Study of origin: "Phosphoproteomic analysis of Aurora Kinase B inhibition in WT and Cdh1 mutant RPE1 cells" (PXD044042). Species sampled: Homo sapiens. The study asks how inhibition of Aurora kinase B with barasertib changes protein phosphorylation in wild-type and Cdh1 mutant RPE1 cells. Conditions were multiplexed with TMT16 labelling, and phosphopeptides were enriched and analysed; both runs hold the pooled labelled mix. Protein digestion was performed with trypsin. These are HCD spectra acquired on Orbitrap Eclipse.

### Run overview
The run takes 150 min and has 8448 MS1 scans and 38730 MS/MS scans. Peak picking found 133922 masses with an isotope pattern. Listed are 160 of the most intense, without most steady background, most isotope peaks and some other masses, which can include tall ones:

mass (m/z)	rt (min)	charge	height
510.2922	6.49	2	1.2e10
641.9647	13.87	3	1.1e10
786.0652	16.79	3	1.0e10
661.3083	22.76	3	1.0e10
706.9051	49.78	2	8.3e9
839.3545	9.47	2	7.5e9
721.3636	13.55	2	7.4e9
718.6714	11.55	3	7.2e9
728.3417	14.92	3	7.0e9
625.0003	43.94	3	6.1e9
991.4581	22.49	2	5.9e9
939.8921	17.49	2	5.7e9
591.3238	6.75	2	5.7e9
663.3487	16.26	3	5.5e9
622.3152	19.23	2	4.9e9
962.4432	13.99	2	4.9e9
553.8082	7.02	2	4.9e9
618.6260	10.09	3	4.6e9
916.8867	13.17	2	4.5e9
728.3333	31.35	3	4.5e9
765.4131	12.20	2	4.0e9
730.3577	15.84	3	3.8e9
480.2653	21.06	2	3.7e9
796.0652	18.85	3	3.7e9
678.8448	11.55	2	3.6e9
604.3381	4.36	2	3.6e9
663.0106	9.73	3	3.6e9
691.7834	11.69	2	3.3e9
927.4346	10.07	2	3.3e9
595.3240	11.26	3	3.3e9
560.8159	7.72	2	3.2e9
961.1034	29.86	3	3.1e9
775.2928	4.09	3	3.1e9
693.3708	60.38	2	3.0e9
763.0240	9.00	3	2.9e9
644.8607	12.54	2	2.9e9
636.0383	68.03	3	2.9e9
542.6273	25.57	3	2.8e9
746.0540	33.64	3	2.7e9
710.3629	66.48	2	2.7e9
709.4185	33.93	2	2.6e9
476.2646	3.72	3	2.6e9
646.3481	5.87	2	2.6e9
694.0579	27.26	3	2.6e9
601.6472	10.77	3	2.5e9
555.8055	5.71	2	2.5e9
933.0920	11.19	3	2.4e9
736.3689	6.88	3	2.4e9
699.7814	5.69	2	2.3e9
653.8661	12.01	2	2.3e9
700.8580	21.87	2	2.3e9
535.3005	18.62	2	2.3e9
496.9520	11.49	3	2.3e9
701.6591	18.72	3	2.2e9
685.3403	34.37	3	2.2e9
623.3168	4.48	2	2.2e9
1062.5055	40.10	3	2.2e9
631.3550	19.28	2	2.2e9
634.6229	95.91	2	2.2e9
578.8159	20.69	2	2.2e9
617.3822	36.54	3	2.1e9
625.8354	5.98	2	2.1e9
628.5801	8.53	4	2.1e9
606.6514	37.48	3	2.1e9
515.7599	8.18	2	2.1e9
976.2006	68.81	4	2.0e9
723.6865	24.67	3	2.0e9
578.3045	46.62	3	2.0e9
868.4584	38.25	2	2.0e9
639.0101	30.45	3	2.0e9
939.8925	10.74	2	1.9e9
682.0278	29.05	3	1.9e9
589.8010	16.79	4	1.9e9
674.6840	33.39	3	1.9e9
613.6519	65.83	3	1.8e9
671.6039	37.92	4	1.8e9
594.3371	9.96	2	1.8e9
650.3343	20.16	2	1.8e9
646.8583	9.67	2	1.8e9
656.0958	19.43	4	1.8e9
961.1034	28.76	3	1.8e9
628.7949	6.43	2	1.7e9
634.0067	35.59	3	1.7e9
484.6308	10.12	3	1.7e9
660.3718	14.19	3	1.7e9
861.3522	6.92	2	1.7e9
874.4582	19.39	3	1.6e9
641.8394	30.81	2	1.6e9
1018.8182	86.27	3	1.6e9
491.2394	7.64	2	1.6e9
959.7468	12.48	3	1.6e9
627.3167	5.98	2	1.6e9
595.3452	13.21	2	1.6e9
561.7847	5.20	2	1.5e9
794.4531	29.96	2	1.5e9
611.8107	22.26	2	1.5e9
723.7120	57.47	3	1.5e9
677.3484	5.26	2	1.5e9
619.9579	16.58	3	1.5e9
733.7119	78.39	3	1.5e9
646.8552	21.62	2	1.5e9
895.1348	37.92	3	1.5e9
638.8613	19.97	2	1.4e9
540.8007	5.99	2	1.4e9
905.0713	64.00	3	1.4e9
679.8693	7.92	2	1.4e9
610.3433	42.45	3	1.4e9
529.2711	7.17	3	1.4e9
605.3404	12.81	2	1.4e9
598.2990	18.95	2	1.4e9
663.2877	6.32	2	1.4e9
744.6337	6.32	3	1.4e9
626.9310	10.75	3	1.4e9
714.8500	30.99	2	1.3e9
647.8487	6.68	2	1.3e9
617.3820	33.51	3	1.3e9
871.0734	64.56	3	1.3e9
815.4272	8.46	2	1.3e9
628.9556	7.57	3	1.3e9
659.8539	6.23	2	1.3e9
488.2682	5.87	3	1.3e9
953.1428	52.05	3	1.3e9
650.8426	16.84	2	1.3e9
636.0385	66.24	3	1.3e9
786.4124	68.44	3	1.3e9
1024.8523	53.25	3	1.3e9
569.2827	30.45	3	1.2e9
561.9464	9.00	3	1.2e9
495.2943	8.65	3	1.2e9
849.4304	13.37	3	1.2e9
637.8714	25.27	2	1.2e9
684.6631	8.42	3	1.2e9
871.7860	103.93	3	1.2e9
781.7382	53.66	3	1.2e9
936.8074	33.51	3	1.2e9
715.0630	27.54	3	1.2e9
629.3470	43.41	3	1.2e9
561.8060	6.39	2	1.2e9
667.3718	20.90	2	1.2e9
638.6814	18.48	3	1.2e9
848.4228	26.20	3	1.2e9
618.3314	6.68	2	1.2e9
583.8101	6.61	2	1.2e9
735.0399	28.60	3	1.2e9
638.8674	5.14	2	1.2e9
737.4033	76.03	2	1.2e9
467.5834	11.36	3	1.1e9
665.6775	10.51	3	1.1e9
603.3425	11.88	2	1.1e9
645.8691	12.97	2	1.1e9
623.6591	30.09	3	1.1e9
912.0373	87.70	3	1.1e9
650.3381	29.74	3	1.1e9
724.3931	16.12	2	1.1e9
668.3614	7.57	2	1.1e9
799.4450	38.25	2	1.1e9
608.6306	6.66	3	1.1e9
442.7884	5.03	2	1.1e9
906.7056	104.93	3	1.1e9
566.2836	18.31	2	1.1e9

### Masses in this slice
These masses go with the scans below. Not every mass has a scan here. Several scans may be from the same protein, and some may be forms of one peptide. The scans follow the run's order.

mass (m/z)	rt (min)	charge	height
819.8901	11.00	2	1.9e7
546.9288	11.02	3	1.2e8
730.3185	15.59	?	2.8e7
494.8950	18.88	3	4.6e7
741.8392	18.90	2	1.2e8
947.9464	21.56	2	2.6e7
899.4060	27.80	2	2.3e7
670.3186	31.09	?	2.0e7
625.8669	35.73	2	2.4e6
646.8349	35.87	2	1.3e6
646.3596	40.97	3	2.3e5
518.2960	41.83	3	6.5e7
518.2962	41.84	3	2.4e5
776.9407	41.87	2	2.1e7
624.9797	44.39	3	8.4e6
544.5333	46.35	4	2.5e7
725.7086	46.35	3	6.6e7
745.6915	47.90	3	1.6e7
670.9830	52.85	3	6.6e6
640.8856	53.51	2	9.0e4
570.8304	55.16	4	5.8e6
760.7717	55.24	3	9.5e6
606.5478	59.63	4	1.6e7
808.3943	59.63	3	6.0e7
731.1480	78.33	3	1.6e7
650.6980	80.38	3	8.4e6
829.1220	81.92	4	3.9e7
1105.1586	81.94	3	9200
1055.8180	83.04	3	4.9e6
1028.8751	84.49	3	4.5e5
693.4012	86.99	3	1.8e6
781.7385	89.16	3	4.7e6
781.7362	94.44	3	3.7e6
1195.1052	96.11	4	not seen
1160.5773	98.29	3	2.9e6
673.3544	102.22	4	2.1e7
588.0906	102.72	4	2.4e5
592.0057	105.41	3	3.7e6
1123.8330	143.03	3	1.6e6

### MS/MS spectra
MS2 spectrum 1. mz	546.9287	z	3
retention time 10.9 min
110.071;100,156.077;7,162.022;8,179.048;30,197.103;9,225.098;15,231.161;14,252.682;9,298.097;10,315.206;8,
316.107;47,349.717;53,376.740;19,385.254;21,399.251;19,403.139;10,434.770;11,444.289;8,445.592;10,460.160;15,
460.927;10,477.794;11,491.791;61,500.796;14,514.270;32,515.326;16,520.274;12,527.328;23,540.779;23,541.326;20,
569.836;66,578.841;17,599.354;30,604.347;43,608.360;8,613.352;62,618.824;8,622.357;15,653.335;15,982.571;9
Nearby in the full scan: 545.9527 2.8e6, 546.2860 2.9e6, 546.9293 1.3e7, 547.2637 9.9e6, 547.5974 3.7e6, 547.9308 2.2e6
Labelled peaks: y1 179.048 | y2 316.107 | y3 403.139 | y4 460.160 | b1++ 231.161 | b3++ 315.206 | b7++ 540.779 | b9++ 618.824 | y2-H2O 298.097 | b2-NH3 515.326 | b4-H3PO4++ 349.717 | b5-H3PO4++ 399.251 | b6-H3PO4++ 434.770 | b7-H3PO4 982.571 | b7-H3PO4++ 491.791 | b8-H3PO4++ 541.326 | b9-H3PO4++ 569.836 | b10-H3PO4++ 613.352 | b10-H2O++ 653.335 | parent-H3PO4+++ 514.270 | internal SH-CO 197.103 | internal SH 225.098 | immonium H 110.071
Top hit: [TMTpro]-RAPS[Phospho]VANVGSHC[Carbamidomethyl] (99%)
From: Filamin-A (FLNA, P21333)

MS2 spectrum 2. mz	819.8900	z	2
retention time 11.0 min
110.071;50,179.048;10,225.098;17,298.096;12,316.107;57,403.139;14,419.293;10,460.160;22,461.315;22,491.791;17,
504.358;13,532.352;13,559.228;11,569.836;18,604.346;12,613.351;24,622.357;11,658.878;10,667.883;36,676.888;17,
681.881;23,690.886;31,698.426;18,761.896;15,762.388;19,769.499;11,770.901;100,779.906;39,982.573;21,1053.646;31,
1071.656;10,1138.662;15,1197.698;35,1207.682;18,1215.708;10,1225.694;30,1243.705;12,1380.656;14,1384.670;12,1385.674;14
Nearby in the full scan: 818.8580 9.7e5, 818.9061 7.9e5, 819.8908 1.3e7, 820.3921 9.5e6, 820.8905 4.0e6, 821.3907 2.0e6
The same neutral mass as scan 1, at another charge and at about the same time. Shared peaks include that scan's y1, y2, y3 and y4.
Labelled peaks: y1 179.048 | y2 316.107 | y3 403.139 | y4 460.160 | y5 559.228 | b1 461.315 | b2 532.352 | y2-H2O 298.096 | b4-H3PO4 698.426 | b7-H3PO4 982.573 | b7-H3PO4++ 491.791 | b9-H3PO4 1138.662 | b9-H3PO4++ 569.836 | b10-H3PO4 1225.694 | b10-H3PO4++ 613.351 | b11-H3PO4++ 681.881 | a2 504.358 | parent-H3PO4++ 770.901 | internal SH 225.098 | immonium H 110.071
Top hit: [TMTpro]-RAPS[Phospho]VANVGSHC[Carbamidomethyl] (99%)
From: Filamin-A (FLNA, P21333)

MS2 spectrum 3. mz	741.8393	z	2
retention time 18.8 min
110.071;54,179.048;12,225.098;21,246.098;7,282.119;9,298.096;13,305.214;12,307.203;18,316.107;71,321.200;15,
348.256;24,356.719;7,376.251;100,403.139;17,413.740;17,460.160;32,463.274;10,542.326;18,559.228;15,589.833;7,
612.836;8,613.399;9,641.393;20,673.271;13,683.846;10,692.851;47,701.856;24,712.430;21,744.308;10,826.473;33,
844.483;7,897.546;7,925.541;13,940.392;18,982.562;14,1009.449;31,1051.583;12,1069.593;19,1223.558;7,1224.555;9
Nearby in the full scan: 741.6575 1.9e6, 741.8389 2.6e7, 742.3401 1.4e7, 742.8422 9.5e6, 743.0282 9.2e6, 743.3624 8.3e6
Relative to scan 1, this peptide measures about 156.10 Da lighter. Shared peaks include scan 1's y1, y2, y3 and y4.
Labelled peaks: y1 179.048 | y2 316.107 | y3 403.139 | y4 460.160 | y5 559.228 | y6 673.271 | y7 744.308 | b1 376.251 | y2-H2O 298.096 | y10-H3PO4 1009.449 | b3-H3PO4 542.326 | b4-H3PO4 641.393 | b5-H3PO4 712.430 | b6-H3PO4 826.473 | b7-H3PO4 925.541 | b8-H3PO4 982.562 | b9-H3PO4 1069.593 | a1 348.256 | parent-H3PO4++ 692.851 | internal SH 225.098 | internal GSH 282.119 | immonium H 110.071 | whole tag 305.214
Top hit: [TMTpro]-APS[Phospho]VANVGSHC[Carbamidomethyl] (99%)
From: Filamin-A (FLNA, P21333)

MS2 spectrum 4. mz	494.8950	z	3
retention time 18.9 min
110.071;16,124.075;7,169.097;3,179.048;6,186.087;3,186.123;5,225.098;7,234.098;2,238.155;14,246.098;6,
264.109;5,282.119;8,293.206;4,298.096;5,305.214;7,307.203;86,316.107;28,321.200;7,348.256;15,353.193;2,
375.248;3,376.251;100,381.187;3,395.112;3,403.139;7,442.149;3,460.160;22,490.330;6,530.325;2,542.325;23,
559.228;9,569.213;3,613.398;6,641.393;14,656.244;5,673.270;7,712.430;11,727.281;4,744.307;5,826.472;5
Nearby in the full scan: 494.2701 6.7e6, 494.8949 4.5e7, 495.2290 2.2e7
The same neutral mass as scan 3, at another charge and at about the same time. The peaks in common include that scan's b1, y1, y2, y3, y4, y5, y6 and y7.
Labelled peaks: y1 179.048 | y2 316.107 | y3 403.139 | y4 460.160 | y5 559.228 | y6 673.270 | y7 744.307 | b1 376.251 | y2-H2O 298.096 | y4-H2O 442.149 | y6-NH3 656.244 | y7-NH3 727.281 | b3-H3PO4 542.325 | b4-H3PO4 641.393 | b5-H3PO4 712.430 | b6-H3PO4 826.472 | a1 348.256 | internal AN 186.087 | internal SH 225.098 | internal GSH-H2O 264.109 | internal GSH 282.119 | internal VGSH 381.187 | immonium H 110.071 | whole tag 305.214
Top hit: [TMTpro]-APS[Phospho]VANVGSHC[Carbamidomethyl] (99%)
From: Filamin-A (FLNA, P21333)

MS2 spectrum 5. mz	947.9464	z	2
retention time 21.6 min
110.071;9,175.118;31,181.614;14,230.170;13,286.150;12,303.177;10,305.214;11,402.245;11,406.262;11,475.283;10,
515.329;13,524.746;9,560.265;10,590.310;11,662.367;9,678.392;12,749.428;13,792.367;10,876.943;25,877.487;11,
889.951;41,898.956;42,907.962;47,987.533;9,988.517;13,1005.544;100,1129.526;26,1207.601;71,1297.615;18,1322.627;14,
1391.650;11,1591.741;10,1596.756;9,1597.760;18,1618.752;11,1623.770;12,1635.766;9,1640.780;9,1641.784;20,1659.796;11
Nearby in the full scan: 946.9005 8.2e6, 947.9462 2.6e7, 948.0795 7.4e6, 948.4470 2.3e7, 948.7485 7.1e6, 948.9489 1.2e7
Labelled peaks: y1 175.118 | y2 303.177 | y3 402.245 | y4 515.329 | y5 678.392 | y6 749.428 | y7 877.487 | y8 1005.544 | y10 1207.601 | y11 1322.627 | b1 406.262 | y2-NH3 286.150 | y8-NH3 988.517 | y12-H3PO4 1391.650 | b2-H3PO4 475.283 | b3-H3PO4 590.310 | b5-H3PO4 792.367 | parent-H3PO4++ 898.956 | whole tag 305.214
Top hit: [TMTpro]-TS[Phospho]DSDQQAYLVQR (99%)
From: Optineurin (OPTN, Q96CV9)

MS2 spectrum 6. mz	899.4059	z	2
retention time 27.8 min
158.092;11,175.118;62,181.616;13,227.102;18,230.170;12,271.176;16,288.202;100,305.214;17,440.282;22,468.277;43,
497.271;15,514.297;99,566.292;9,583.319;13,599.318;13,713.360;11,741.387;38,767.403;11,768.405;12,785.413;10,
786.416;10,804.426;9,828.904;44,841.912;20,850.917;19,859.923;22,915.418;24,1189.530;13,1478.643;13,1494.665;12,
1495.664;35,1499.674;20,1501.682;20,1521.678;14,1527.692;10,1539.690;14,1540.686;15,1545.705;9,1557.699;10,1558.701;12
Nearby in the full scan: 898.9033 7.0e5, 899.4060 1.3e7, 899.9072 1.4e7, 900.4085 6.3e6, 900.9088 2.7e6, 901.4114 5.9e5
Labelled peaks: y1 175.118 | y2 288.202 | y4 514.297 | b1 468.277 | b2 599.318 | b3 713.360 | b5 915.418 | y1-NH3 158.092 | y2-NH3 271.176 | y4-NH3 497.271 | y5-H3PO4 583.319 | y7-H3PO4 785.413 | a1 440.282 | internal PE 227.102 | whole tag 305.214 | y7-H3PO4 13C 786.416
Top hit: [TMTpro]-YMNSDTTS[Phospho]PELR (95%)
From: Paired amphipathic helix protein Sin3a (SIN3A, Q96ST3)

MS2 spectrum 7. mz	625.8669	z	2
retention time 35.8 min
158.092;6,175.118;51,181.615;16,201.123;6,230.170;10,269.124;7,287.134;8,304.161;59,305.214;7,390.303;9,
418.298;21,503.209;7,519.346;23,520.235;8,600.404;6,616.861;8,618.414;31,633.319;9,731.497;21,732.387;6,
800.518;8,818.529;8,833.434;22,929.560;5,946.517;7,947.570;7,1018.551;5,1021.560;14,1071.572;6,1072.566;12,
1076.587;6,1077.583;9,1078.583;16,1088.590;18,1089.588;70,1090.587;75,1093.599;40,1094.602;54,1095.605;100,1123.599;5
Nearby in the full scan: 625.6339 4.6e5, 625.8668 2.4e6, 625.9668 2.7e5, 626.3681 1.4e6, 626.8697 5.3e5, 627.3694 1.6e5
Labelled peaks: y1 175.118 | y2 304.161 | y4 520.235 | y5 633.319 | y6 732.387 | y7 833.434 | b1 418.298 | b2 519.346 | b3 618.414 | b4 731.497 | b5 818.529 | b6 947.570 | y1-NH3 158.092 | y2-NH3 287.134 | y4-NH3 503.209 | b3-H2O 600.404 | b5-H2O 800.518 | b6-H2O 929.560 | a1 390.303 | parent-H2O++ 616.861 | internal TV 201.123 | whole tag 305.214
Top hit: [TMTpro]-LTVLSEER (99%)
From: Spectrin alpha chain, non-erythrocytic 1 (SPTAN1, Q13813)

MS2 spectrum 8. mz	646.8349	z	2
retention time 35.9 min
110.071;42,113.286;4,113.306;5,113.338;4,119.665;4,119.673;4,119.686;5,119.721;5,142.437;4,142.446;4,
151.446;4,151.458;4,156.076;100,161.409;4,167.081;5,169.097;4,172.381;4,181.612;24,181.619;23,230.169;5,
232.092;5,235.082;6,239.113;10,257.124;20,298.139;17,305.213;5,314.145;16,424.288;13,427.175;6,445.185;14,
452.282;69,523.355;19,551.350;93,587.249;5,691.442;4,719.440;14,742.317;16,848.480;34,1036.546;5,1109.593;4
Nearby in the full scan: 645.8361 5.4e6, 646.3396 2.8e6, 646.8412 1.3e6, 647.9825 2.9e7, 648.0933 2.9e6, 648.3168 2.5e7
Labelled peaks: y1 156.076 | y2 257.124 | y3 314.145 | y4 445.185 | y7 742.317 | b1 452.282 | b2 551.350 | b4 719.440 | b5 848.480 | b7 1036.546 | y2-H2O 239.113 | y4-H2O 427.175 | a1 424.288 | a2 523.355 | a4 691.442 | internal PA 169.097 | internal PAE 298.139 | internal PAEMGT 587.249 | immonium H 110.071 | whole tag 305.213
Top hit: [TMTpro]-FVPAEMGTH (99%)
From: Filamin-A (FLNA, P21333)

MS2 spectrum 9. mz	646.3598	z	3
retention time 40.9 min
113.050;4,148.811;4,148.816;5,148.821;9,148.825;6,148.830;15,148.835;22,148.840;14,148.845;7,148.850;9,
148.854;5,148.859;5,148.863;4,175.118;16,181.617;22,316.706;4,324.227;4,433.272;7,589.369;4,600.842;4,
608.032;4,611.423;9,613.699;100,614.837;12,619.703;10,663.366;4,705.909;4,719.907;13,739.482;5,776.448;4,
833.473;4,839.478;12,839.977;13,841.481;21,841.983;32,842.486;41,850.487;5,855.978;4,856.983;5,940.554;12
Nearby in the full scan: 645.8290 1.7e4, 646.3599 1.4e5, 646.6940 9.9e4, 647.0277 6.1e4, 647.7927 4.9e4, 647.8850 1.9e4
Labelled peaks: y1 175.118 | y5 611.423 | y7 739.482 | y10 940.554 | b1 433.272 | b10-H3PO4++ 614.837 | b11-H3PO4++ 663.366 | b12-H3PO4++ 719.907 | b13-H3PO4++ 776.448 | parent-H3PO4+++ 613.699 | internal PIL 324.227
Top hit: [TMTpro]-QLS[Phospho]QRGGSGAPILLR (85%) / [TMTpro]-QLSQRGGS[Phospho]GAPILLR (10%)
The site of the modification is ambiguous.
From: Persulfide dioxygenase ETHE1, mitochondrial (ETHE1, O95571)

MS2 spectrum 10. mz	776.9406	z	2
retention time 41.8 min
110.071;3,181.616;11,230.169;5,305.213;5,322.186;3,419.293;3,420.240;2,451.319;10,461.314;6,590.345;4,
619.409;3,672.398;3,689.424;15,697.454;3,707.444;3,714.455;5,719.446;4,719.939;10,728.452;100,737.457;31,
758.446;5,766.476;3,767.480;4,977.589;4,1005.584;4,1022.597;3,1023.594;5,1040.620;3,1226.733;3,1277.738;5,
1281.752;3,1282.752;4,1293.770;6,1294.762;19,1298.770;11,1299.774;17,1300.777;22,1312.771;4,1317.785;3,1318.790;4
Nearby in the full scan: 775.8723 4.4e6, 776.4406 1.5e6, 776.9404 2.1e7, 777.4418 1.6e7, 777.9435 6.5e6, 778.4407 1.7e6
Labelled peaks: y1 451.319 | y3 697.454 | b1 461.314 | b3 689.424 | y4-H3PO4 766.476 | b3-NH3 672.398 | b4-H3PO4 758.446 | whole tag 305.213
Top hit: [TMTpro]-RIDS[Phospho]FVK[TMTpro] (90%)
From: Inactive rhomboid protein 1 (RHBDF1, Q96CC6)

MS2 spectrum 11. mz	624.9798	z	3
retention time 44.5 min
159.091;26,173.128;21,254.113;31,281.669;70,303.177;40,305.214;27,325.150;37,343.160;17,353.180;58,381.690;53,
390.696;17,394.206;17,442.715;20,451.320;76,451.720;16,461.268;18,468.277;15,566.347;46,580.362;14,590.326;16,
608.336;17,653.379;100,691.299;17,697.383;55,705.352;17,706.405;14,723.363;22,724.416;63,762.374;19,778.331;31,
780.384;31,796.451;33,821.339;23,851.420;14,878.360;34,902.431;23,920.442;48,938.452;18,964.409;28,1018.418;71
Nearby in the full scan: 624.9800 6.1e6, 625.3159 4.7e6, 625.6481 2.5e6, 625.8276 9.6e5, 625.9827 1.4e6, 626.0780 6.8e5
Labelled peaks: y1 451.320 | y2 566.347 | y3 653.379 | y4 724.416 | b4 821.339 | b5 878.360 | y4-H2O 706.405 | b2-H3PO4 461.268 | b3-H3PO4 608.336 | b4-H3PO4 723.363 | b5-H3PO4 780.384 | b6-H3PO4 851.420 | b7-H3PO4 938.452 | b7-H2O 1018.418 | whole tag 305.214
Top hit: [TMTpro]-SS[Phospho]FDGASLASDK[TMTpro] (65%) / [TMTpro]-S[Phospho]SFDGASLASDK[TMTpro] (35%)
The site of the modification is ambiguous.
From: GRAM domain-containing protein 2B (GRAMD2B, Q96HH9)

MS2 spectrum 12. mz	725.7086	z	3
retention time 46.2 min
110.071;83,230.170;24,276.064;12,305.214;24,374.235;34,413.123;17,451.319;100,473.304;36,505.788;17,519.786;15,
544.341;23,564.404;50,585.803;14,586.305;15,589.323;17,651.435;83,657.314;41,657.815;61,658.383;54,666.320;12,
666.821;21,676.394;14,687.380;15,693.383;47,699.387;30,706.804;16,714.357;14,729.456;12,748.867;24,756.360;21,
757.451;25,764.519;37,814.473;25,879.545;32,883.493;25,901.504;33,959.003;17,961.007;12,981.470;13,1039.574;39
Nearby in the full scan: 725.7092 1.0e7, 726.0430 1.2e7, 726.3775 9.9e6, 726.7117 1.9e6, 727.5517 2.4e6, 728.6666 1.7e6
Labelled peaks: y1 451.319 | y2 564.404 | y3 651.435 | y4 764.519 | y5 879.545 | y6 1039.574 | b4 756.360 | b2-H3PO4 473.304 | b3-H3PO4 544.341 | b4-H3PO4 658.383 | b5-H3PO4 757.451 | b6-H3PO4 814.473 | b7-H3PO4 901.504 | b7-H2O 981.470 | b8-H3PO4++ 519.786 | b10-H3PO4++ 657.314 | internal C[Carbamidomethyl]D 276.064 | internal HC[Carbamidomethyl]D 413.123 | immonium H 110.071 | whole tag 305.214 | b10-H3PO4++ 13C 657.815
Top hit: [TMTpro]-S[Phospho]VANVGSHC[Carbamidomethyl]DLSLK[TMTpro] (99%)
From: Filamin-A (FLNA, P21333)

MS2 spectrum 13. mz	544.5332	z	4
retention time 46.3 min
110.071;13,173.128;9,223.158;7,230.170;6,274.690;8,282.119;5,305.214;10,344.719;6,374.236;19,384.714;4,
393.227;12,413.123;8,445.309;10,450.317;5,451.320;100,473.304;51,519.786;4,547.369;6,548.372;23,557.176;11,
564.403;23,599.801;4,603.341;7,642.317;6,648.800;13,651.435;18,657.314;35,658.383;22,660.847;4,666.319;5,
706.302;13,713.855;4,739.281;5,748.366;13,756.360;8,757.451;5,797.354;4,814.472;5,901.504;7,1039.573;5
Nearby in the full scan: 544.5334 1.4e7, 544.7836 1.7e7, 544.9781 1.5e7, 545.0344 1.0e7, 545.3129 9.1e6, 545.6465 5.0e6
The same neutral mass as scan 12, at another charge and at about the same time. Shared peaks include that scan's b4, y1, y2, y3 and y6.
Labelled peaks: y1 451.320 | y2 564.403 | y3 651.435 | y6 1039.573 | y9++ 660.847 | b3 642.317 | b4 756.360 | b10++ 706.302 | b2-H3PO4 473.304 | b4-H3PO4 658.383 | b5-H3PO4 757.451 | b6-H3PO4 814.472 | b7-H3PO4 901.504 | b8-H3PO4++ 519.786 | b9-H3PO4++ 599.801 | b10-H3PO4++ 657.314 | b11-H3PO4++ 713.855 | b12-H2O++ 797.354 | internal GSH 282.119 | internal HC[Carbamidomethyl]D 413.123 | immonium H 110.071 | whole tag 305.214
Top hit: [TMTpro]-S[Phospho]VANVGSHC[Carbamidomethyl]DLSLK[TMTpro] (99%)
From: Filamin-A (FLNA, P21333)

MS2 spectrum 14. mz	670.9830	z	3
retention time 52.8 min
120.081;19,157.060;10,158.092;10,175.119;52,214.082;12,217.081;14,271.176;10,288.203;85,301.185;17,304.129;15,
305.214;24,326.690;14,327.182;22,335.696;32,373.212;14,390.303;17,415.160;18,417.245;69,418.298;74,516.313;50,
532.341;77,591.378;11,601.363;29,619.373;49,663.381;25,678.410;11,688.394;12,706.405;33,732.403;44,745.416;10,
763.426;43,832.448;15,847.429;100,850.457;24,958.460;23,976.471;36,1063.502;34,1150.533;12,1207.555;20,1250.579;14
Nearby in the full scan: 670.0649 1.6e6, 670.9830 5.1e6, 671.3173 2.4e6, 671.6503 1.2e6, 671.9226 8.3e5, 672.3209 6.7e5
Labelled peaks: y1 175.119 | y2 288.203 | y3 417.245 | y4 516.313 | y5 663.381 | b1 418.298 | b2 532.341 | b3 619.373 | b4 706.405 | b5 763.426 | b6 850.457 | y1-NH3 158.092 | y2-NH3 271.176 | y6-H3PO4 732.403 | y7-H3PO4 847.429 | y8-H3PO4 976.471 | y9-H3PO4 1063.502 | y10-H3PO4 1150.533 | y11-H3PO4 1207.555 | b3-H2O 601.363 | b4-H2O 688.394 | b5-H2O 745.416 | b6-H2O 832.448 | b10-H3PO4 1250.579 | a1 390.303 | a3 591.378 | a4 678.410 | internal SE 217.081 | immonium F 120.081 | whole tag 305.214
Top hit: [TMTpro]-LNSSGSSEDS[Phospho]FVEIR (99%)
From: Optineurin (OPTN, Q96CV9)

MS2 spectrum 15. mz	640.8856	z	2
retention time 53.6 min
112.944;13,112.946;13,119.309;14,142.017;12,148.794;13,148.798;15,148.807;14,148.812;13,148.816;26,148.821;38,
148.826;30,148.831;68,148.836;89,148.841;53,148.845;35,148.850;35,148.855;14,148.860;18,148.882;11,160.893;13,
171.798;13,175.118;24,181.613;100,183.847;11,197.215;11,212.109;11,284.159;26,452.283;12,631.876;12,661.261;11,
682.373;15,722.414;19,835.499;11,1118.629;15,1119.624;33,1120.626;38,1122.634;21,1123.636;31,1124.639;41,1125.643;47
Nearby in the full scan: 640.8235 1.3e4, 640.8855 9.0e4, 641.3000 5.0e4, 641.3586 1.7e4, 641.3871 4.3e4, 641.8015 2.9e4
Labelled peaks: y1 175.118 | b1 452.283 | b4 722.414 | b5 835.499 | parent-H2O++ 631.876
Top hit: [TMTpro]-FQAALALSR (75%) / none of these (25%)
From: KIF-binding protein (KIFBP, Q96EK5), if the peptide is right

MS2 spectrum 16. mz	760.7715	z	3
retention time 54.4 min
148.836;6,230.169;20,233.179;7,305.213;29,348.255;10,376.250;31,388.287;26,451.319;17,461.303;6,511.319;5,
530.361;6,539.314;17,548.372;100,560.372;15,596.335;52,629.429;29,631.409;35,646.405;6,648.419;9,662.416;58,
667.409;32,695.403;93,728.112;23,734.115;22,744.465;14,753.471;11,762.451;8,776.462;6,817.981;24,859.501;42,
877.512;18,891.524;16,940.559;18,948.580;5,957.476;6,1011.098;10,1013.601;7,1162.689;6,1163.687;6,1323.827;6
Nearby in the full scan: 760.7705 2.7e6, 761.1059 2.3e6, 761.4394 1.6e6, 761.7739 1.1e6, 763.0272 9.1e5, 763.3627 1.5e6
Labelled peaks: y1 451.319 | y2 548.372 | y5 957.476 | b1 376.250 | b2 539.314 | b3 596.335 | b4 695.403 | b6 891.524 | b7 1323.827 | b7++ 662.416 | b9++ 776.462 | y2-H2O 530.361 | y3-H3PO4 631.409 | y4-H3PO4 762.451 | y5-H3PO4 859.501 | y6-H3PO4++ 646.405 | y8-H3PO4++ 744.465 | b10-H3PO4++ 817.981 | a1 348.255 | a2 511.319 | a4 667.409 | parent-H3PO4+++ 728.112 | internal PVK[TMTpro] 629.429 | whole tag 305.213
Top hit: [TMTpro]-AYGVPVK[TMTpro]PMT[Phospho]PK[TMTpro] (99%)
From: Cyclin-dependent kinase 10 (CDK10, Q15131)

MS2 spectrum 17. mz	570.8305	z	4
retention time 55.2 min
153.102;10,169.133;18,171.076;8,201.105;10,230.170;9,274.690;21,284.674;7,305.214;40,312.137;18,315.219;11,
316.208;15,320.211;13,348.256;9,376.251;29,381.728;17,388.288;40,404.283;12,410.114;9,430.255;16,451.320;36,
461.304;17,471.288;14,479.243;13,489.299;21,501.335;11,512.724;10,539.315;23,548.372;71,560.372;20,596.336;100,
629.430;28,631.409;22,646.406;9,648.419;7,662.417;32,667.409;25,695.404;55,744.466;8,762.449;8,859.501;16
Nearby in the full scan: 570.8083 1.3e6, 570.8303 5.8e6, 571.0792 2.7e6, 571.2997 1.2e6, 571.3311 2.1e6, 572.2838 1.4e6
The same neutral mass as scan 16, in a different charge state. Recurring here: that scan's b1, b2, b3, b4, b7++, y1 and y2.
Labelled peaks: y1 451.320 | y2 548.372 | y2++ 274.690 | y5++ 479.243 | b1 376.251 | b2 539.315 | b3 596.336 | b4 695.404 | b7++ 662.417 | y3-H3PO4 631.409 | y3-H3PO4++ 316.208 | y4-H3PO4 762.449 | y4-H3PO4++ 381.728 | y5-H3PO4 859.501 | y5-H3PO4++ 430.255 | y6-H3PO4++ 646.406 | y8-H3PO4++ 744.466 | a1 348.256 | a4 667.409 | internal PMT[Phospho] 410.114 | internal PVK[TMTpro] 629.430 | whole tag 305.214
Top hit: [TMTpro]-AYGVPVK[TMTpro]PMT[Phospho]PK[TMTpro] (99%)
From: Cyclin-dependent kinase 10 (CDK10, Q15131)

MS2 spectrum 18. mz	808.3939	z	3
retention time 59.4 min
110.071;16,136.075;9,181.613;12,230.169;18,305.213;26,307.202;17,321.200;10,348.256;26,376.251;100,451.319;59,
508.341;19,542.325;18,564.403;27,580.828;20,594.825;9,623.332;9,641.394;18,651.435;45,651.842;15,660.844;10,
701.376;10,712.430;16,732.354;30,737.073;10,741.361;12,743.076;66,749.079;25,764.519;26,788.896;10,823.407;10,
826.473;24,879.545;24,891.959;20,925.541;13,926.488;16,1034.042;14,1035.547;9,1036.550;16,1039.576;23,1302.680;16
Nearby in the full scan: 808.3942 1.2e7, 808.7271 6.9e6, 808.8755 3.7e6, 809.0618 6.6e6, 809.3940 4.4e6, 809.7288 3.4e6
Compared with scan 12, the neutral mass is about 248.06 Da heavier. The peaks in common include scan 12's y1, y2, y3, y4, y5 and y6.
Labelled peaks: y1 451.319 | y2 564.403 | y3 651.435 | y4 764.519 | y5 879.545 | y6 1039.576 | b1 376.251 | y8-H3PO4++ 623.332 | y9-H3PO4 1302.680 | y9-H3PO4++ 651.842 | y10-H3PO4++ 701.376 | y10-H2O++ 741.361 | b3-H3PO4 542.325 | b4-H3PO4 641.394 | b5-H3PO4 712.430 | b6-H3PO4 826.473 | b7-H3PO4 925.541 | a1 348.256 | immonium H 110.071 | whole tag 305.213
Top hit: [TMTpro]-APS[Phospho]VANVGS[Phospho]HC[Carbamidomethyl]DLSLK[TMTpro] (99%)
From: Filamin-A (FLNA, P21333)

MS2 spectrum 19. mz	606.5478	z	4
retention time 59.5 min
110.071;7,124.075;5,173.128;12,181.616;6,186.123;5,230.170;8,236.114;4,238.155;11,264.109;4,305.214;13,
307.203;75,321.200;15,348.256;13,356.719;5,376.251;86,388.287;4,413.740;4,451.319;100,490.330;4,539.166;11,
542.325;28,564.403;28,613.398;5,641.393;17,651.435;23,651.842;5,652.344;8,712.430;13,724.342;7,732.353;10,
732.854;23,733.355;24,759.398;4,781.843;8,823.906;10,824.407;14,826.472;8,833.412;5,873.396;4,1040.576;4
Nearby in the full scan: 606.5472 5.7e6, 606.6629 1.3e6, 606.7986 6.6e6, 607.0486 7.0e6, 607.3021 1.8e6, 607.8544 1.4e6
Same neutral mass as scan 18, in a different charge state and at about the same time. Shared peaks include scan 18's b1, y1, y2 and y3.
Labelled peaks: y1 451.319 | y2 564.403 | y3 651.435 | b1 376.251 | y9-H3PO4++ 651.842 | b3-H3PO4 542.325 | b4-H3PO4 641.393 | b5-H3PO4 712.430 | b6-H3PO4 826.472 | a1 348.256 | immonium H 110.071 | whole tag 305.214
Top hit: [TMTpro]-APS[Phospho]VANVGS[Phospho]HC[Carbamidomethyl]DLSLK[TMTpro] (98%)
From: Filamin-A (FLNA, P21333)

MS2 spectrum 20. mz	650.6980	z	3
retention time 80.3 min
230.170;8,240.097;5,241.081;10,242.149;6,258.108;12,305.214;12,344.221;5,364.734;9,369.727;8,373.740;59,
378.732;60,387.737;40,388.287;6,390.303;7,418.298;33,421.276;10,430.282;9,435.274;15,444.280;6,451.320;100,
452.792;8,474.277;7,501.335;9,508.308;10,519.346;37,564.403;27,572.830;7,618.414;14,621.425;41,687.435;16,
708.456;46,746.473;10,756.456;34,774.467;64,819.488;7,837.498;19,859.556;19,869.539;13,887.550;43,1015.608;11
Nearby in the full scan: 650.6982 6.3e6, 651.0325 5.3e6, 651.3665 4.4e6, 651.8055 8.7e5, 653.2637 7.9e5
Labelled peaks: y1 451.320 | y2 564.403 | y3 621.425 | y4 708.456 | y5 837.498 | b1 418.298 | b2 519.346 | b3 618.414 | y5-H2O 819.488 | y6-H2O++ 474.277 | b2-H2O 501.335 | b4-H3PO4 687.435 | b5-H3PO4 774.467 | b6-H3PO4 887.550 | b7-H3PO4 1015.608 | a1 390.303 | internal QE-H2O 240.097 | internal LQ 242.149 | internal QE 258.108 | whole tag 305.214
Top hit: [TMTpro]-LTVS[Phospho]SLQESGLK[TMTpro] (85%) / [TMTpro]-LTVSS[Phospho]LQESGLK[TMTpro] (15%)
The site of the modification is ambiguous.
From: Filamin-A (FLNA, P21333)

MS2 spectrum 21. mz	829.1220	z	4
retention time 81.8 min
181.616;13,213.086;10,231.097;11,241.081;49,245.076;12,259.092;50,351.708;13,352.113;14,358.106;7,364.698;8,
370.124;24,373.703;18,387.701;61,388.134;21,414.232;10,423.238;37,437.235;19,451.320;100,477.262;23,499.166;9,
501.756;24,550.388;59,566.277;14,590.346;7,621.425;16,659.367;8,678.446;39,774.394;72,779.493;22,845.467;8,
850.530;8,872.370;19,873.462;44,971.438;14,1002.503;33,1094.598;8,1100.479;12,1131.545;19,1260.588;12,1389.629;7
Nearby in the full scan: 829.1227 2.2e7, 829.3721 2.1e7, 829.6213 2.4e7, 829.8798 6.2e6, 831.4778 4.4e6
Labelled peaks: y1 451.320 | y2 550.388 | y3 621.425 | y4 678.446 | y5 779.493 | y6 850.530 | y8 1094.598 | b2 477.262 | b3 590.346 | b5 872.370 | b6 971.438 | b7 1100.479 | b4-H3PO4 659.367 | b5-H3PO4 774.394 | b6-H3PO4 873.462 | b7-H3PO4 1002.503 | b8-H3PO4 1131.545 | b9-H3PO4 1260.588 | b10-H3PO4 1389.629 | internal EE-CO 231.097 | internal EE-H2O 241.081 | internal DE 245.076 | internal EE 259.092 | internal EEE-H2O 370.124 | internal EEE 388.134
Top hit: [TMTpro]-GDLS[Phospho]DVEEEEEEEMDVDEATGAVK[TMTpro] (99%)
From: Paired amphipathic helix protein Sin3a (SIN3A, Q96ST3)

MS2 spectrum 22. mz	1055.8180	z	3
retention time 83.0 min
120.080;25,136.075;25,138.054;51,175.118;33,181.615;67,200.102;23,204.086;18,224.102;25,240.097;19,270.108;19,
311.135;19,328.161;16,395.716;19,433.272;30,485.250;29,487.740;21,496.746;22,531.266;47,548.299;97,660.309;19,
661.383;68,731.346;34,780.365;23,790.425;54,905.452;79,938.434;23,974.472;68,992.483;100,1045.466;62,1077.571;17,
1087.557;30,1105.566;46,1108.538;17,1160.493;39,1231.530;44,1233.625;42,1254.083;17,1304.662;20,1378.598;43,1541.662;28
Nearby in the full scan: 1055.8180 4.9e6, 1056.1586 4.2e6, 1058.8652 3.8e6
Labelled peaks: y1 175.118 | b1 433.272 | b2 548.299 | b3 661.383 | b4 790.425 | b5 905.452 | b6 992.483 | b7 1105.566 | b8 1233.625 | b9 1304.662 | y4-CH4SO 531.266 | y5-CH4SO 660.309 | y6-CH4SO 731.346 | y9-CH4SO 1045.466 | y10-CH4SO 1160.493 | y11-CH4SO 1231.530 | y12-CH4SO 1378.598 | y13-CH4SO 1541.662 | b6-H2O 974.472 | b7-H2O 1087.557 | a7 1077.571 | internal QA 200.102 | internal QAQ 328.161 | immonium F 120.080 | immonium Y 136.075
Top hit: [TMTpro]-QDLEDSLQAQQYFADANEAESWM[Oxidation]R (90%)
From: Spectrin alpha chain, non-erythrocytic 1 (SPTAN1, Q13813)

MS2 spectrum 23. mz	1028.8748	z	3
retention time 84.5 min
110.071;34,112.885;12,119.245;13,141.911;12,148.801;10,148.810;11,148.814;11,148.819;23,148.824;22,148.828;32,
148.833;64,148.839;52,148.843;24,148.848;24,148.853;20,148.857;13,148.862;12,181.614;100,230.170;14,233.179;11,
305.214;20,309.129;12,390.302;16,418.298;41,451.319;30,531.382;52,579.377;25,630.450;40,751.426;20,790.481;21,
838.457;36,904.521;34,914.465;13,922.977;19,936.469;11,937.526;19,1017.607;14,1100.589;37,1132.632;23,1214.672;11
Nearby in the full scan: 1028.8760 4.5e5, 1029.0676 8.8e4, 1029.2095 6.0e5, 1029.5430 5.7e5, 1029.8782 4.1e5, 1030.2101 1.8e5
Labelled peaks: y1 451.319 | y2 579.377 | y4 751.426 | y5 838.457 | y6 937.526 | y7 1100.589 | b1 418.298 | b2 531.382 | b3 630.450 | b4 790.481 | b5 904.521 | b6 1017.607 | b7 1132.632 | b14++ 936.469 | a1 390.302 | internal NGH 309.129 | immonium H 110.071 | whole tag 305.214
Top hit: [TMTpro]-LLVC[Carbamidomethyl]NIDGC[Carbamidomethyl]LTNGHIYVSGDQK[TMTpro] (99%)
From: N-acylneuraminate cytidylyltransferase (CMAS, Q8NFW8)

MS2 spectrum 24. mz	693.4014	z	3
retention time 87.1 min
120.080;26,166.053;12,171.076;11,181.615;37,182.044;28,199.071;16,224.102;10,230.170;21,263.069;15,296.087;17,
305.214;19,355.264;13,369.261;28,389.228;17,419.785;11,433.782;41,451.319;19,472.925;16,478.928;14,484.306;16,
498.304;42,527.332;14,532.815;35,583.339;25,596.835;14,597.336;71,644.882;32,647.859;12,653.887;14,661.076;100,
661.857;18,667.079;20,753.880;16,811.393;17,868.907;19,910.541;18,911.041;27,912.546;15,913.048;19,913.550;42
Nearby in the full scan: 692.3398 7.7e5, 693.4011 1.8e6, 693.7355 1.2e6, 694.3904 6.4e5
Labelled peaks: no assignments
Top hit: unassigned

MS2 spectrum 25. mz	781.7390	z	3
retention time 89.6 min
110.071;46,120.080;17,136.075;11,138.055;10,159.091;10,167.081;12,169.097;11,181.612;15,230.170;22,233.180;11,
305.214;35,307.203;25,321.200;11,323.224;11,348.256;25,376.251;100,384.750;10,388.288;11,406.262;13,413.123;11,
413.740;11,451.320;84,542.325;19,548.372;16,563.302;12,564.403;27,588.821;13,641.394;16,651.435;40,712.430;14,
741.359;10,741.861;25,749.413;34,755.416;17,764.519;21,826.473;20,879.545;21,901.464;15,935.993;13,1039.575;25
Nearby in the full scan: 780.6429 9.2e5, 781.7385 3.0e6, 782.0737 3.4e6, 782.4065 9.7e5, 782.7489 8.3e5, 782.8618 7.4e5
Relative to scan 18, the neutral mass is about 79.96 Da lighter. Recurring here: scan 18's b1, y1, y2, y3, y4, y5 and y6.
Labelled peaks: y1 451.320 | y2 564.403 | y3 651.435 | y4 764.519 | y5 879.545 | y6 1039.575 | y7++ 588.821 | b1 376.251 | b3-H3PO4 542.325 | b4-H3PO4 641.394 | b5-H3PO4 712.430 | b6-H3PO4 826.473 | b12-H3PO4++ 741.359 | a1 348.256 | internal HC[Carbamidomethyl]D 413.123 | immonium H 110.071 | whole tag 305.214
Top hit: [TMTpro]-APS[Phospho]VANVGSHC[Carbamidomethyl]DLSLK[TMTpro] (99%)
From: Filamin-A (FLNA, P21333)

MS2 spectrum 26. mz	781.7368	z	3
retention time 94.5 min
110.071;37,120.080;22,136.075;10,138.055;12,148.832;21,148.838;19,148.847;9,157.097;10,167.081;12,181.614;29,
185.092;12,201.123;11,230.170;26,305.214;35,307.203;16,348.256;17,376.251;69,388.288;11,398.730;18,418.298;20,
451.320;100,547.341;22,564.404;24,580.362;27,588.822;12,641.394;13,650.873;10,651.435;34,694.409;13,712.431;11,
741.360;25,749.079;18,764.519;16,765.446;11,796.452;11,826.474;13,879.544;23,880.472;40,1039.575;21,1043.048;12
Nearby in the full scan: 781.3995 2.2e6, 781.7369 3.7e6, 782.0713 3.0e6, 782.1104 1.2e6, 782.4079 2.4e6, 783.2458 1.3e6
The same precursor as scan 25, but 5 min later. The peaks in common include scan 25's b1, y1, y2, y3, y4, y5, y6 and y7++.
Labelled peaks: y1 451.320 | y2 564.404 | y3 651.435 | y4 764.519 | y5 879.544 | y6 1039.575 | y7++ 588.822 | b1 376.251 | b4-H3PO4 641.394 | b5-H3PO4 712.431 | b6-H3PO4 826.474 | b12-H3PO4++ 741.360 | a1 348.256 | parent-H3PO4+++ 749.079 | internal VG 157.097 | internal LS 201.123 | immonium H 110.071 | whole tag 305.214
Top hit: [TMTpro]-APS[Phospho]VANVGSHC[Carbamidomethyl]DLSLK[TMTpro] (99%)
From: Filamin-A (FLNA, P21333)

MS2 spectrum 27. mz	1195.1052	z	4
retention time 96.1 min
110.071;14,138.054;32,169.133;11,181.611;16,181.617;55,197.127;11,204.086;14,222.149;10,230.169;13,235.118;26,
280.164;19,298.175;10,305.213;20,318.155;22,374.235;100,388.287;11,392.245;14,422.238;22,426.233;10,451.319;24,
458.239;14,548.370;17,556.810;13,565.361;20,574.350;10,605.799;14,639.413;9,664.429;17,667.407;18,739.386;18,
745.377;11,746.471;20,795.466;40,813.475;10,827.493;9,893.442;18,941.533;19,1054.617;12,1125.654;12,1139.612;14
Labelled peaks: y1 451.319 | y2 565.361 | y3 664.429 | y4 827.493 | y5 941.533 | y6 1054.617 | y7 1125.654 | b5 893.442 | b4-H3PO4 667.407 | b5-H3PO4 795.466 | b8-H3PO4++ 605.799 | internal PVT-H2O 280.164 | internal PVT 298.175 | internal PPVQ 422.238 | internal PSLQ 426.233 | immonium H 110.071 | whole tag 305.213
Top hit: [TMTpro]-S[Phospho]PPVQPHT[Phospho]PVTISLGTAPSLQNNQPVEFNHAINYVNK[TMTpro] (80%) / none of these (20%)
From: Paired amphipathic helix protein Sin3a (SIN3A, Q96ST3), if the peptide is right

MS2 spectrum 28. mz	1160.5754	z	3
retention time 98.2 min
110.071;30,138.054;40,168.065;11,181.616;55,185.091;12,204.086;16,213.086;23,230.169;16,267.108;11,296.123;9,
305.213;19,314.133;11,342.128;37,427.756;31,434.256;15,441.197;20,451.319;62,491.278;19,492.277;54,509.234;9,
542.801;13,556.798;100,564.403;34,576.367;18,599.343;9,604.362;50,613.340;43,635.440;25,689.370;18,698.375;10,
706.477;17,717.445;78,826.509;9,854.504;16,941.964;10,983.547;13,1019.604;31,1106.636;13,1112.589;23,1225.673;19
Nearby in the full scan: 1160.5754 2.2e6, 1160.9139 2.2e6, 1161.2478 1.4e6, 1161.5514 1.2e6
Labelled peaks: y1 451.319 | y2 564.403 | y3 635.440 | y4 706.477 | y7 1019.604 | y8 1106.636 | b1 434.256 | b2 491.278 | b3 604.362 | b4 717.445 | b5 854.504 | b5++ 427.756 | b6 983.547 | b6++ 492.277 | b7 1112.589 | b7++ 556.798 | b8 1225.673 | b8++ 613.340 | b10-H3PO4++ 698.375 | a3 576.367 | a5 826.509 | internal SP 185.091 | internal PD 213.086 | internal HE 267.108 | internal ESP-H2O 296.123 | internal ESP 314.133 | internal PDE 342.128 | internal PDEV 441.197 | internal LHEE 509.234 | immonium H 110.071 | whole tag 305.213
Top hit: [TMTpro]-EGILHEELS[Phospho]TYPDEVFESPSEAALK[TMTpro] via the M+1 peak (50%) / [TMTpro]-EGILHEELST[Phospho]YPDEVFESPSEAALK[TMTpro] via the M+1 peak (40%) / [TMTpro]-EGILHEELSTY[Phospho]PDEVFESPSEAALK[TMTpro] via the M+1 peak (5%)
The site of the modification is ambiguous.
From: Inactive rhomboid protein 1 (RHBDF1, Q96CC6)

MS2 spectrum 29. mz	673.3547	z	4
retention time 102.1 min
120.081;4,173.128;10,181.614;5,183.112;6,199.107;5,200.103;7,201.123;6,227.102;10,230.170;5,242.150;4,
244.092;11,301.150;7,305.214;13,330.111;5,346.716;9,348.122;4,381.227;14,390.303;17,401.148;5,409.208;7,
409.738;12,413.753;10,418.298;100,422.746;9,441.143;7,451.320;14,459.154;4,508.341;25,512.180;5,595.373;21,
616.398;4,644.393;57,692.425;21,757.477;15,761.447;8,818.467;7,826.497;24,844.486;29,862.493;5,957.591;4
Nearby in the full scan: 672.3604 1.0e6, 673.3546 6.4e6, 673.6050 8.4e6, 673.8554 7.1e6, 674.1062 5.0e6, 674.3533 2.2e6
Labelled peaks: y1 451.320 | y2 508.341 | y3 595.373 | y4 692.425 | y4++ 346.716 | b1 418.298 | b3 644.393 | b4 757.477 | b6 957.591 | y5-H3PO4 761.447 | y5-H3PO4++ 381.227 | y6-H3PO4 862.493 | b5-H2O 826.497 | a1 390.303 | a3 616.398 | internal IS-CO 173.128 | internal IS-H2O 183.112 | internal PE-CO 199.107 | internal AQ 200.103 | internal IS 201.123 | internal PE 227.102 | internal IQ 242.150 | internal QD 244.092 | internal TAQ 301.150 | internal DMT-H2O 330.111 | internal DMT 348.122 | whole tag 305.214
Top hit: [TMTpro]-IPEISIQDMTAQVTS[Phospho]PSGK[TMTpro] (98%)
From: Filamin-A (FLNA, P21333)

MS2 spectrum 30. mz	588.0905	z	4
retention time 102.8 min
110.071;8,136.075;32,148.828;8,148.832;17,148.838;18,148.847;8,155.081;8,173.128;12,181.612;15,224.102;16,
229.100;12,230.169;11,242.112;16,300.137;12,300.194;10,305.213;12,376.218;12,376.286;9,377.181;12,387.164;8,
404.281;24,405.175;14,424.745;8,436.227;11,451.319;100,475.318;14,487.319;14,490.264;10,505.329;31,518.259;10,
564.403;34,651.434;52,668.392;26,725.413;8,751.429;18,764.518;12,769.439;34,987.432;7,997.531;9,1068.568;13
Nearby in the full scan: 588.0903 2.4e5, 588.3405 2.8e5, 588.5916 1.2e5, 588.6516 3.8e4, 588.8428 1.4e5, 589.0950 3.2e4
Labelled peaks: y1 451.319 | y2 564.403 | y3 651.434 | y4 764.518 | b1 404.281 | b2 505.329 | b3 668.392 | b4 769.439 | b6 997.531 | b7 1068.568 | b2-H2O 487.319 | b4-H2O 751.429 | a1 376.286 | internal PG 155.081 | internal PGS-H2O 224.102 | internal PM 229.100 | internal PGS 242.112 | internal PMA 300.137 | internal PGSY 405.175 | internal PGSYL 518.259 | immonium Y 136.075 | whole tag 305.213
Top hit: [TMTpro]-VTYTPMAPGSYLISIK[TMTpro] (99%)
From: Filamin-A (FLNA, P21333)

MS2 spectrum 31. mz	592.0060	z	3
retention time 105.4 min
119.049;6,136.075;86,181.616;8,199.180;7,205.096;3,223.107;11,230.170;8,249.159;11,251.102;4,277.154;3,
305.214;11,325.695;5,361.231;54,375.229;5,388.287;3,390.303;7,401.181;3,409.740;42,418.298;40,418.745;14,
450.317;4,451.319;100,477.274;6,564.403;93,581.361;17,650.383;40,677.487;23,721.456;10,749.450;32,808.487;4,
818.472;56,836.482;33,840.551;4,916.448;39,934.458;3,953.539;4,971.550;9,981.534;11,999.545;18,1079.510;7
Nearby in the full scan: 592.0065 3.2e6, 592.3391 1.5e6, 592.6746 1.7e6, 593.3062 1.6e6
Labelled peaks: y1 451.319 | y2 564.403 | y3 677.487 | y4 840.551 | b1 418.298 | b2 581.361 | b5 934.458 | b3-H3PO4 650.383 | b4-H3PO4 749.450 | b5-H3PO4 836.482 | b5-H2O 916.448 | b6-H3PO4 999.545 | b6-H2O 1079.510 | a1 390.303 | internal SY-CO 223.107 | internal YL-CO 249.159 | internal SY 251.102 | internal YL 277.154 | immonium Y 136.075 | whole tag 305.214
Top hit: [TMTpro]-LYS[Phospho]VSYLLK[TMTpro] (99%)
From: Filamin-A (FLNA, P21333)

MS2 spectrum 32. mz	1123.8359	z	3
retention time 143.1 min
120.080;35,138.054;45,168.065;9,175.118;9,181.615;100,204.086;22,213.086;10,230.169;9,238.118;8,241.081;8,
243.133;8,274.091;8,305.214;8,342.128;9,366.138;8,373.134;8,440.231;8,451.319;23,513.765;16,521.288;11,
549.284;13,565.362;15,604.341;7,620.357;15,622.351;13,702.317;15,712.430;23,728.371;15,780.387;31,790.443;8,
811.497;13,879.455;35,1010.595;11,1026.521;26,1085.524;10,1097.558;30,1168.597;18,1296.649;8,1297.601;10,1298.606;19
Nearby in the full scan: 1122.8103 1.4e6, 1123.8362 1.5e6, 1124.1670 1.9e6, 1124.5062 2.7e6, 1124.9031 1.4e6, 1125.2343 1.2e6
Labelled peaks: y1 175.118 | y6 728.371 | y9 1085.524 | y11 1297.601 | b3-H3PO4 622.351 | b3-H2O 702.317 | b5-H3PO4 790.443 | immonium F 120.080 | whole tag 305.214
Top hit: [TMTpro]-S[Phospho]FTPASFLEEDTTDFPDELDTSFFAR (35%) / [TMTpro]-SFT[Phospho]PASFLEEDTTDFPDELDTSFFAR (20%) / none of these (45%)
The site of the modification is ambiguous.
From: Inactive rhomboid protein 1 (RHBDF1, Q96CC6), if the peptide is right
Another precursor seems to contribute: [TMTpro]-TDVC[Carbamidomethyl]VFAAQEDLETMQAFAQVFNK[TMTpro], 3+, precursor 1124.23. Ions: y1 451.319 | b2 521.288 | y2 565.362 | b3 620.357 | y3 712.430 | b4 780.387 | y4 811.497 | b5 879.455 | y6 1010.595 | b6 1026.521 | b7 1097.558 | b8 1168.597

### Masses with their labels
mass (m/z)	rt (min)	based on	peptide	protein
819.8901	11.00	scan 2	[TMTpro]-RAPS[Phospho]VANVGSHC[Carbamidomethyl]	FLNA
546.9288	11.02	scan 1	[TMTpro]-RAPS[Phospho]VANVGSHC[Carbamidomethyl]	FLNA
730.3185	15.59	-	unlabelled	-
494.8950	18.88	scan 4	[TMTpro]-APS[Phospho]VANVGSHC[Carbamidomethyl]	FLNA
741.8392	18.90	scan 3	[TMTpro]-APS[Phospho]VANVGSHC[Carbamidomethyl]	FLNA
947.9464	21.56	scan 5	[TMTpro]-TS[Phospho]DSDQQAYLVQR	OPTN
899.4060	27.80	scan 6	[TMTpro]-YMNSDTTS[Phospho]PELR	SIN3A
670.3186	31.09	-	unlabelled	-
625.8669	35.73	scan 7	[TMTpro]-LTVLSEER	SPTAN1
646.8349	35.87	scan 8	[TMTpro]-FVPAEMGTH	FLNA
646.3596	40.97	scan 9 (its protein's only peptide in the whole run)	[TMTpro]-QLS[Phospho]QRGGSGAPILLR (site uncertain)	ETHE1 (rests on one peptide)
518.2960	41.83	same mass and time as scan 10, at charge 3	[TMTpro]-RIDS[Phospho]FVK[TMTpro]	RHBDF1
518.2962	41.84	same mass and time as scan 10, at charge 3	[TMTpro]-RIDS[Phospho]FVK[TMTpro]	RHBDF1
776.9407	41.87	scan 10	[TMTpro]-RIDS[Phospho]FVK[TMTpro]	RHBDF1
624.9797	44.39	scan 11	[TMTpro]-SS[Phospho]FDGASLASDK[TMTpro] (site uncertain)	GRAMD2B
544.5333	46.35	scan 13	[TMTpro]-S[Phospho]VANVGSHC[Carbamidomethyl]DLSLK[TMTpro]	FLNA
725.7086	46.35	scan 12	[TMTpro]-S[Phospho]VANVGSHC[Carbamidomethyl]DLSLK[TMTpro]	FLNA
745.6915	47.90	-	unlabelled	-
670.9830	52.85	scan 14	[TMTpro]-LNSSGSSEDS[Phospho]FVEIR	OPTN
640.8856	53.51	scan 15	[TMTpro]-FQAALALSR (uncertain)	KIFBP, if the peptide is right
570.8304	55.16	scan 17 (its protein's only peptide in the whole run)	[TMTpro]-AYGVPVK[TMTpro]PMT[Phospho]PK[TMTpro]	CDK10 (rests on one peptide)
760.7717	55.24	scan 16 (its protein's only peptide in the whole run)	[TMTpro]-AYGVPVK[TMTpro]PMT[Phospho]PK[TMTpro]	CDK10 (rests on one peptide)
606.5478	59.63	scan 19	[TMTpro]-APS[Phospho]VANVGS[Phospho]HC[Carbamidomethyl]DLSLK[TMTpro]	FLNA
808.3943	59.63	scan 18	[TMTpro]-APS[Phospho]VANVGS[Phospho]HC[Carbamidomethyl]DLSLK[TMTpro]	FLNA
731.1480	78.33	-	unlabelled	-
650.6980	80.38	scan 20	[TMTpro]-LTVS[Phospho]SLQESGLK[TMTpro] (site uncertain)	FLNA
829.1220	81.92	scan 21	[TMTpro]-GDLS[Phospho]DVEEEEEEEMDVDEATGAVK[TMTpro]	SIN3A
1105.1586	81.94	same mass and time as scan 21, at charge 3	[TMTpro]-GDLS[Phospho]DVEEEEEEEMDVDEATGAVK[TMTpro]	SIN3A
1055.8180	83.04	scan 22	[TMTpro]-QDLEDSLQAQQYFADANEAESWM[Oxidation]R	SPTAN1
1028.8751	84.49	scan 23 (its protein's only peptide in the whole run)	[TMTpro]-LLVC[Carbamidomethyl]NIDGC[Carbamidomethyl]LTNGHIYVSGDQK[TMTpro]	CMAS (rests on one peptide)
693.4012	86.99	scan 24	unlabelled	-
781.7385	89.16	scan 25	[TMTpro]-APS[Phospho]VANVGSHC[Carbamidomethyl]DLSLK[TMTpro]	FLNA
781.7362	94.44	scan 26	[TMTpro]-APS[Phospho]VANVGSHC[Carbamidomethyl]DLSLK[TMTpro]	FLNA
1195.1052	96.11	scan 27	[TMTpro]-S[Phospho]PPVQPHT[Phospho]PVTISLGTAPSLQNNQPVEFNHAINYVNK[TMTpro] (uncertain)	SIN3A, if the peptide is right
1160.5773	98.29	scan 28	[TMTpro]-EGILHEELS[Phospho]TYPDEVFESPSEAALK[TMTpro] via the M+1 peak (site uncertain)	RHBDF1
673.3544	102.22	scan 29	[TMTpro]-IPEISIQDMTAQVTS[Phospho]PSGK[TMTpro]	FLNA
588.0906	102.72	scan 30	[TMTpro]-VTYTPMAPGSYLISIK[TMTpro]	FLNA
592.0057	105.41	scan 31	[TMTpro]-LYS[Phospho]VSYLLK[TMTpro]	FLNA
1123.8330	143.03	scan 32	[TMTpro]-S[Phospho]FTPASFLEEDTTDFPDELDTSFFAR (only a guess)	RHBDF1, if the peptide is right

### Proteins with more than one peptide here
- Scans 1, 2, 3, 4, 8, 12, 13, 18, 19, 20, 25, 26, 29, 30 and 31: 9 peptides of Filamin-A (FLNA, P21333). These scans cover residues 2149-2184, 2202-2210, 2335-2346, 2485-2500 and 2613-2621 of its 2647 residues.
- Scans 5 and 14: 2 peptides of Optineurin (OPTN, Q96CV9). These scans cover residues 168-182 and 525-537 of its 577 residues.
- Scans 6 and 21: 2 peptides of Paired amphipathic helix protein Sin3a (SIN3A, Q96ST3). These scans cover residues 829-852 and 1105-1116 of its 1273 residues. Scan 27 may belong here too.
- Scans 7 and 22: 2 peptides of Spectrin alpha chain, non-erythrocytic 1 (SPTAN1, Q13813). These scans cover residues 442-449 and 884-907 of its 2472 residues.
- Scans 10 and 28: 2 peptides of Inactive rhomboid protein 1 (RHBDF1, Q96CC6). These scans cover residues 266-290 and 387-393 of its 855 residues. Scan 32 may belong here too.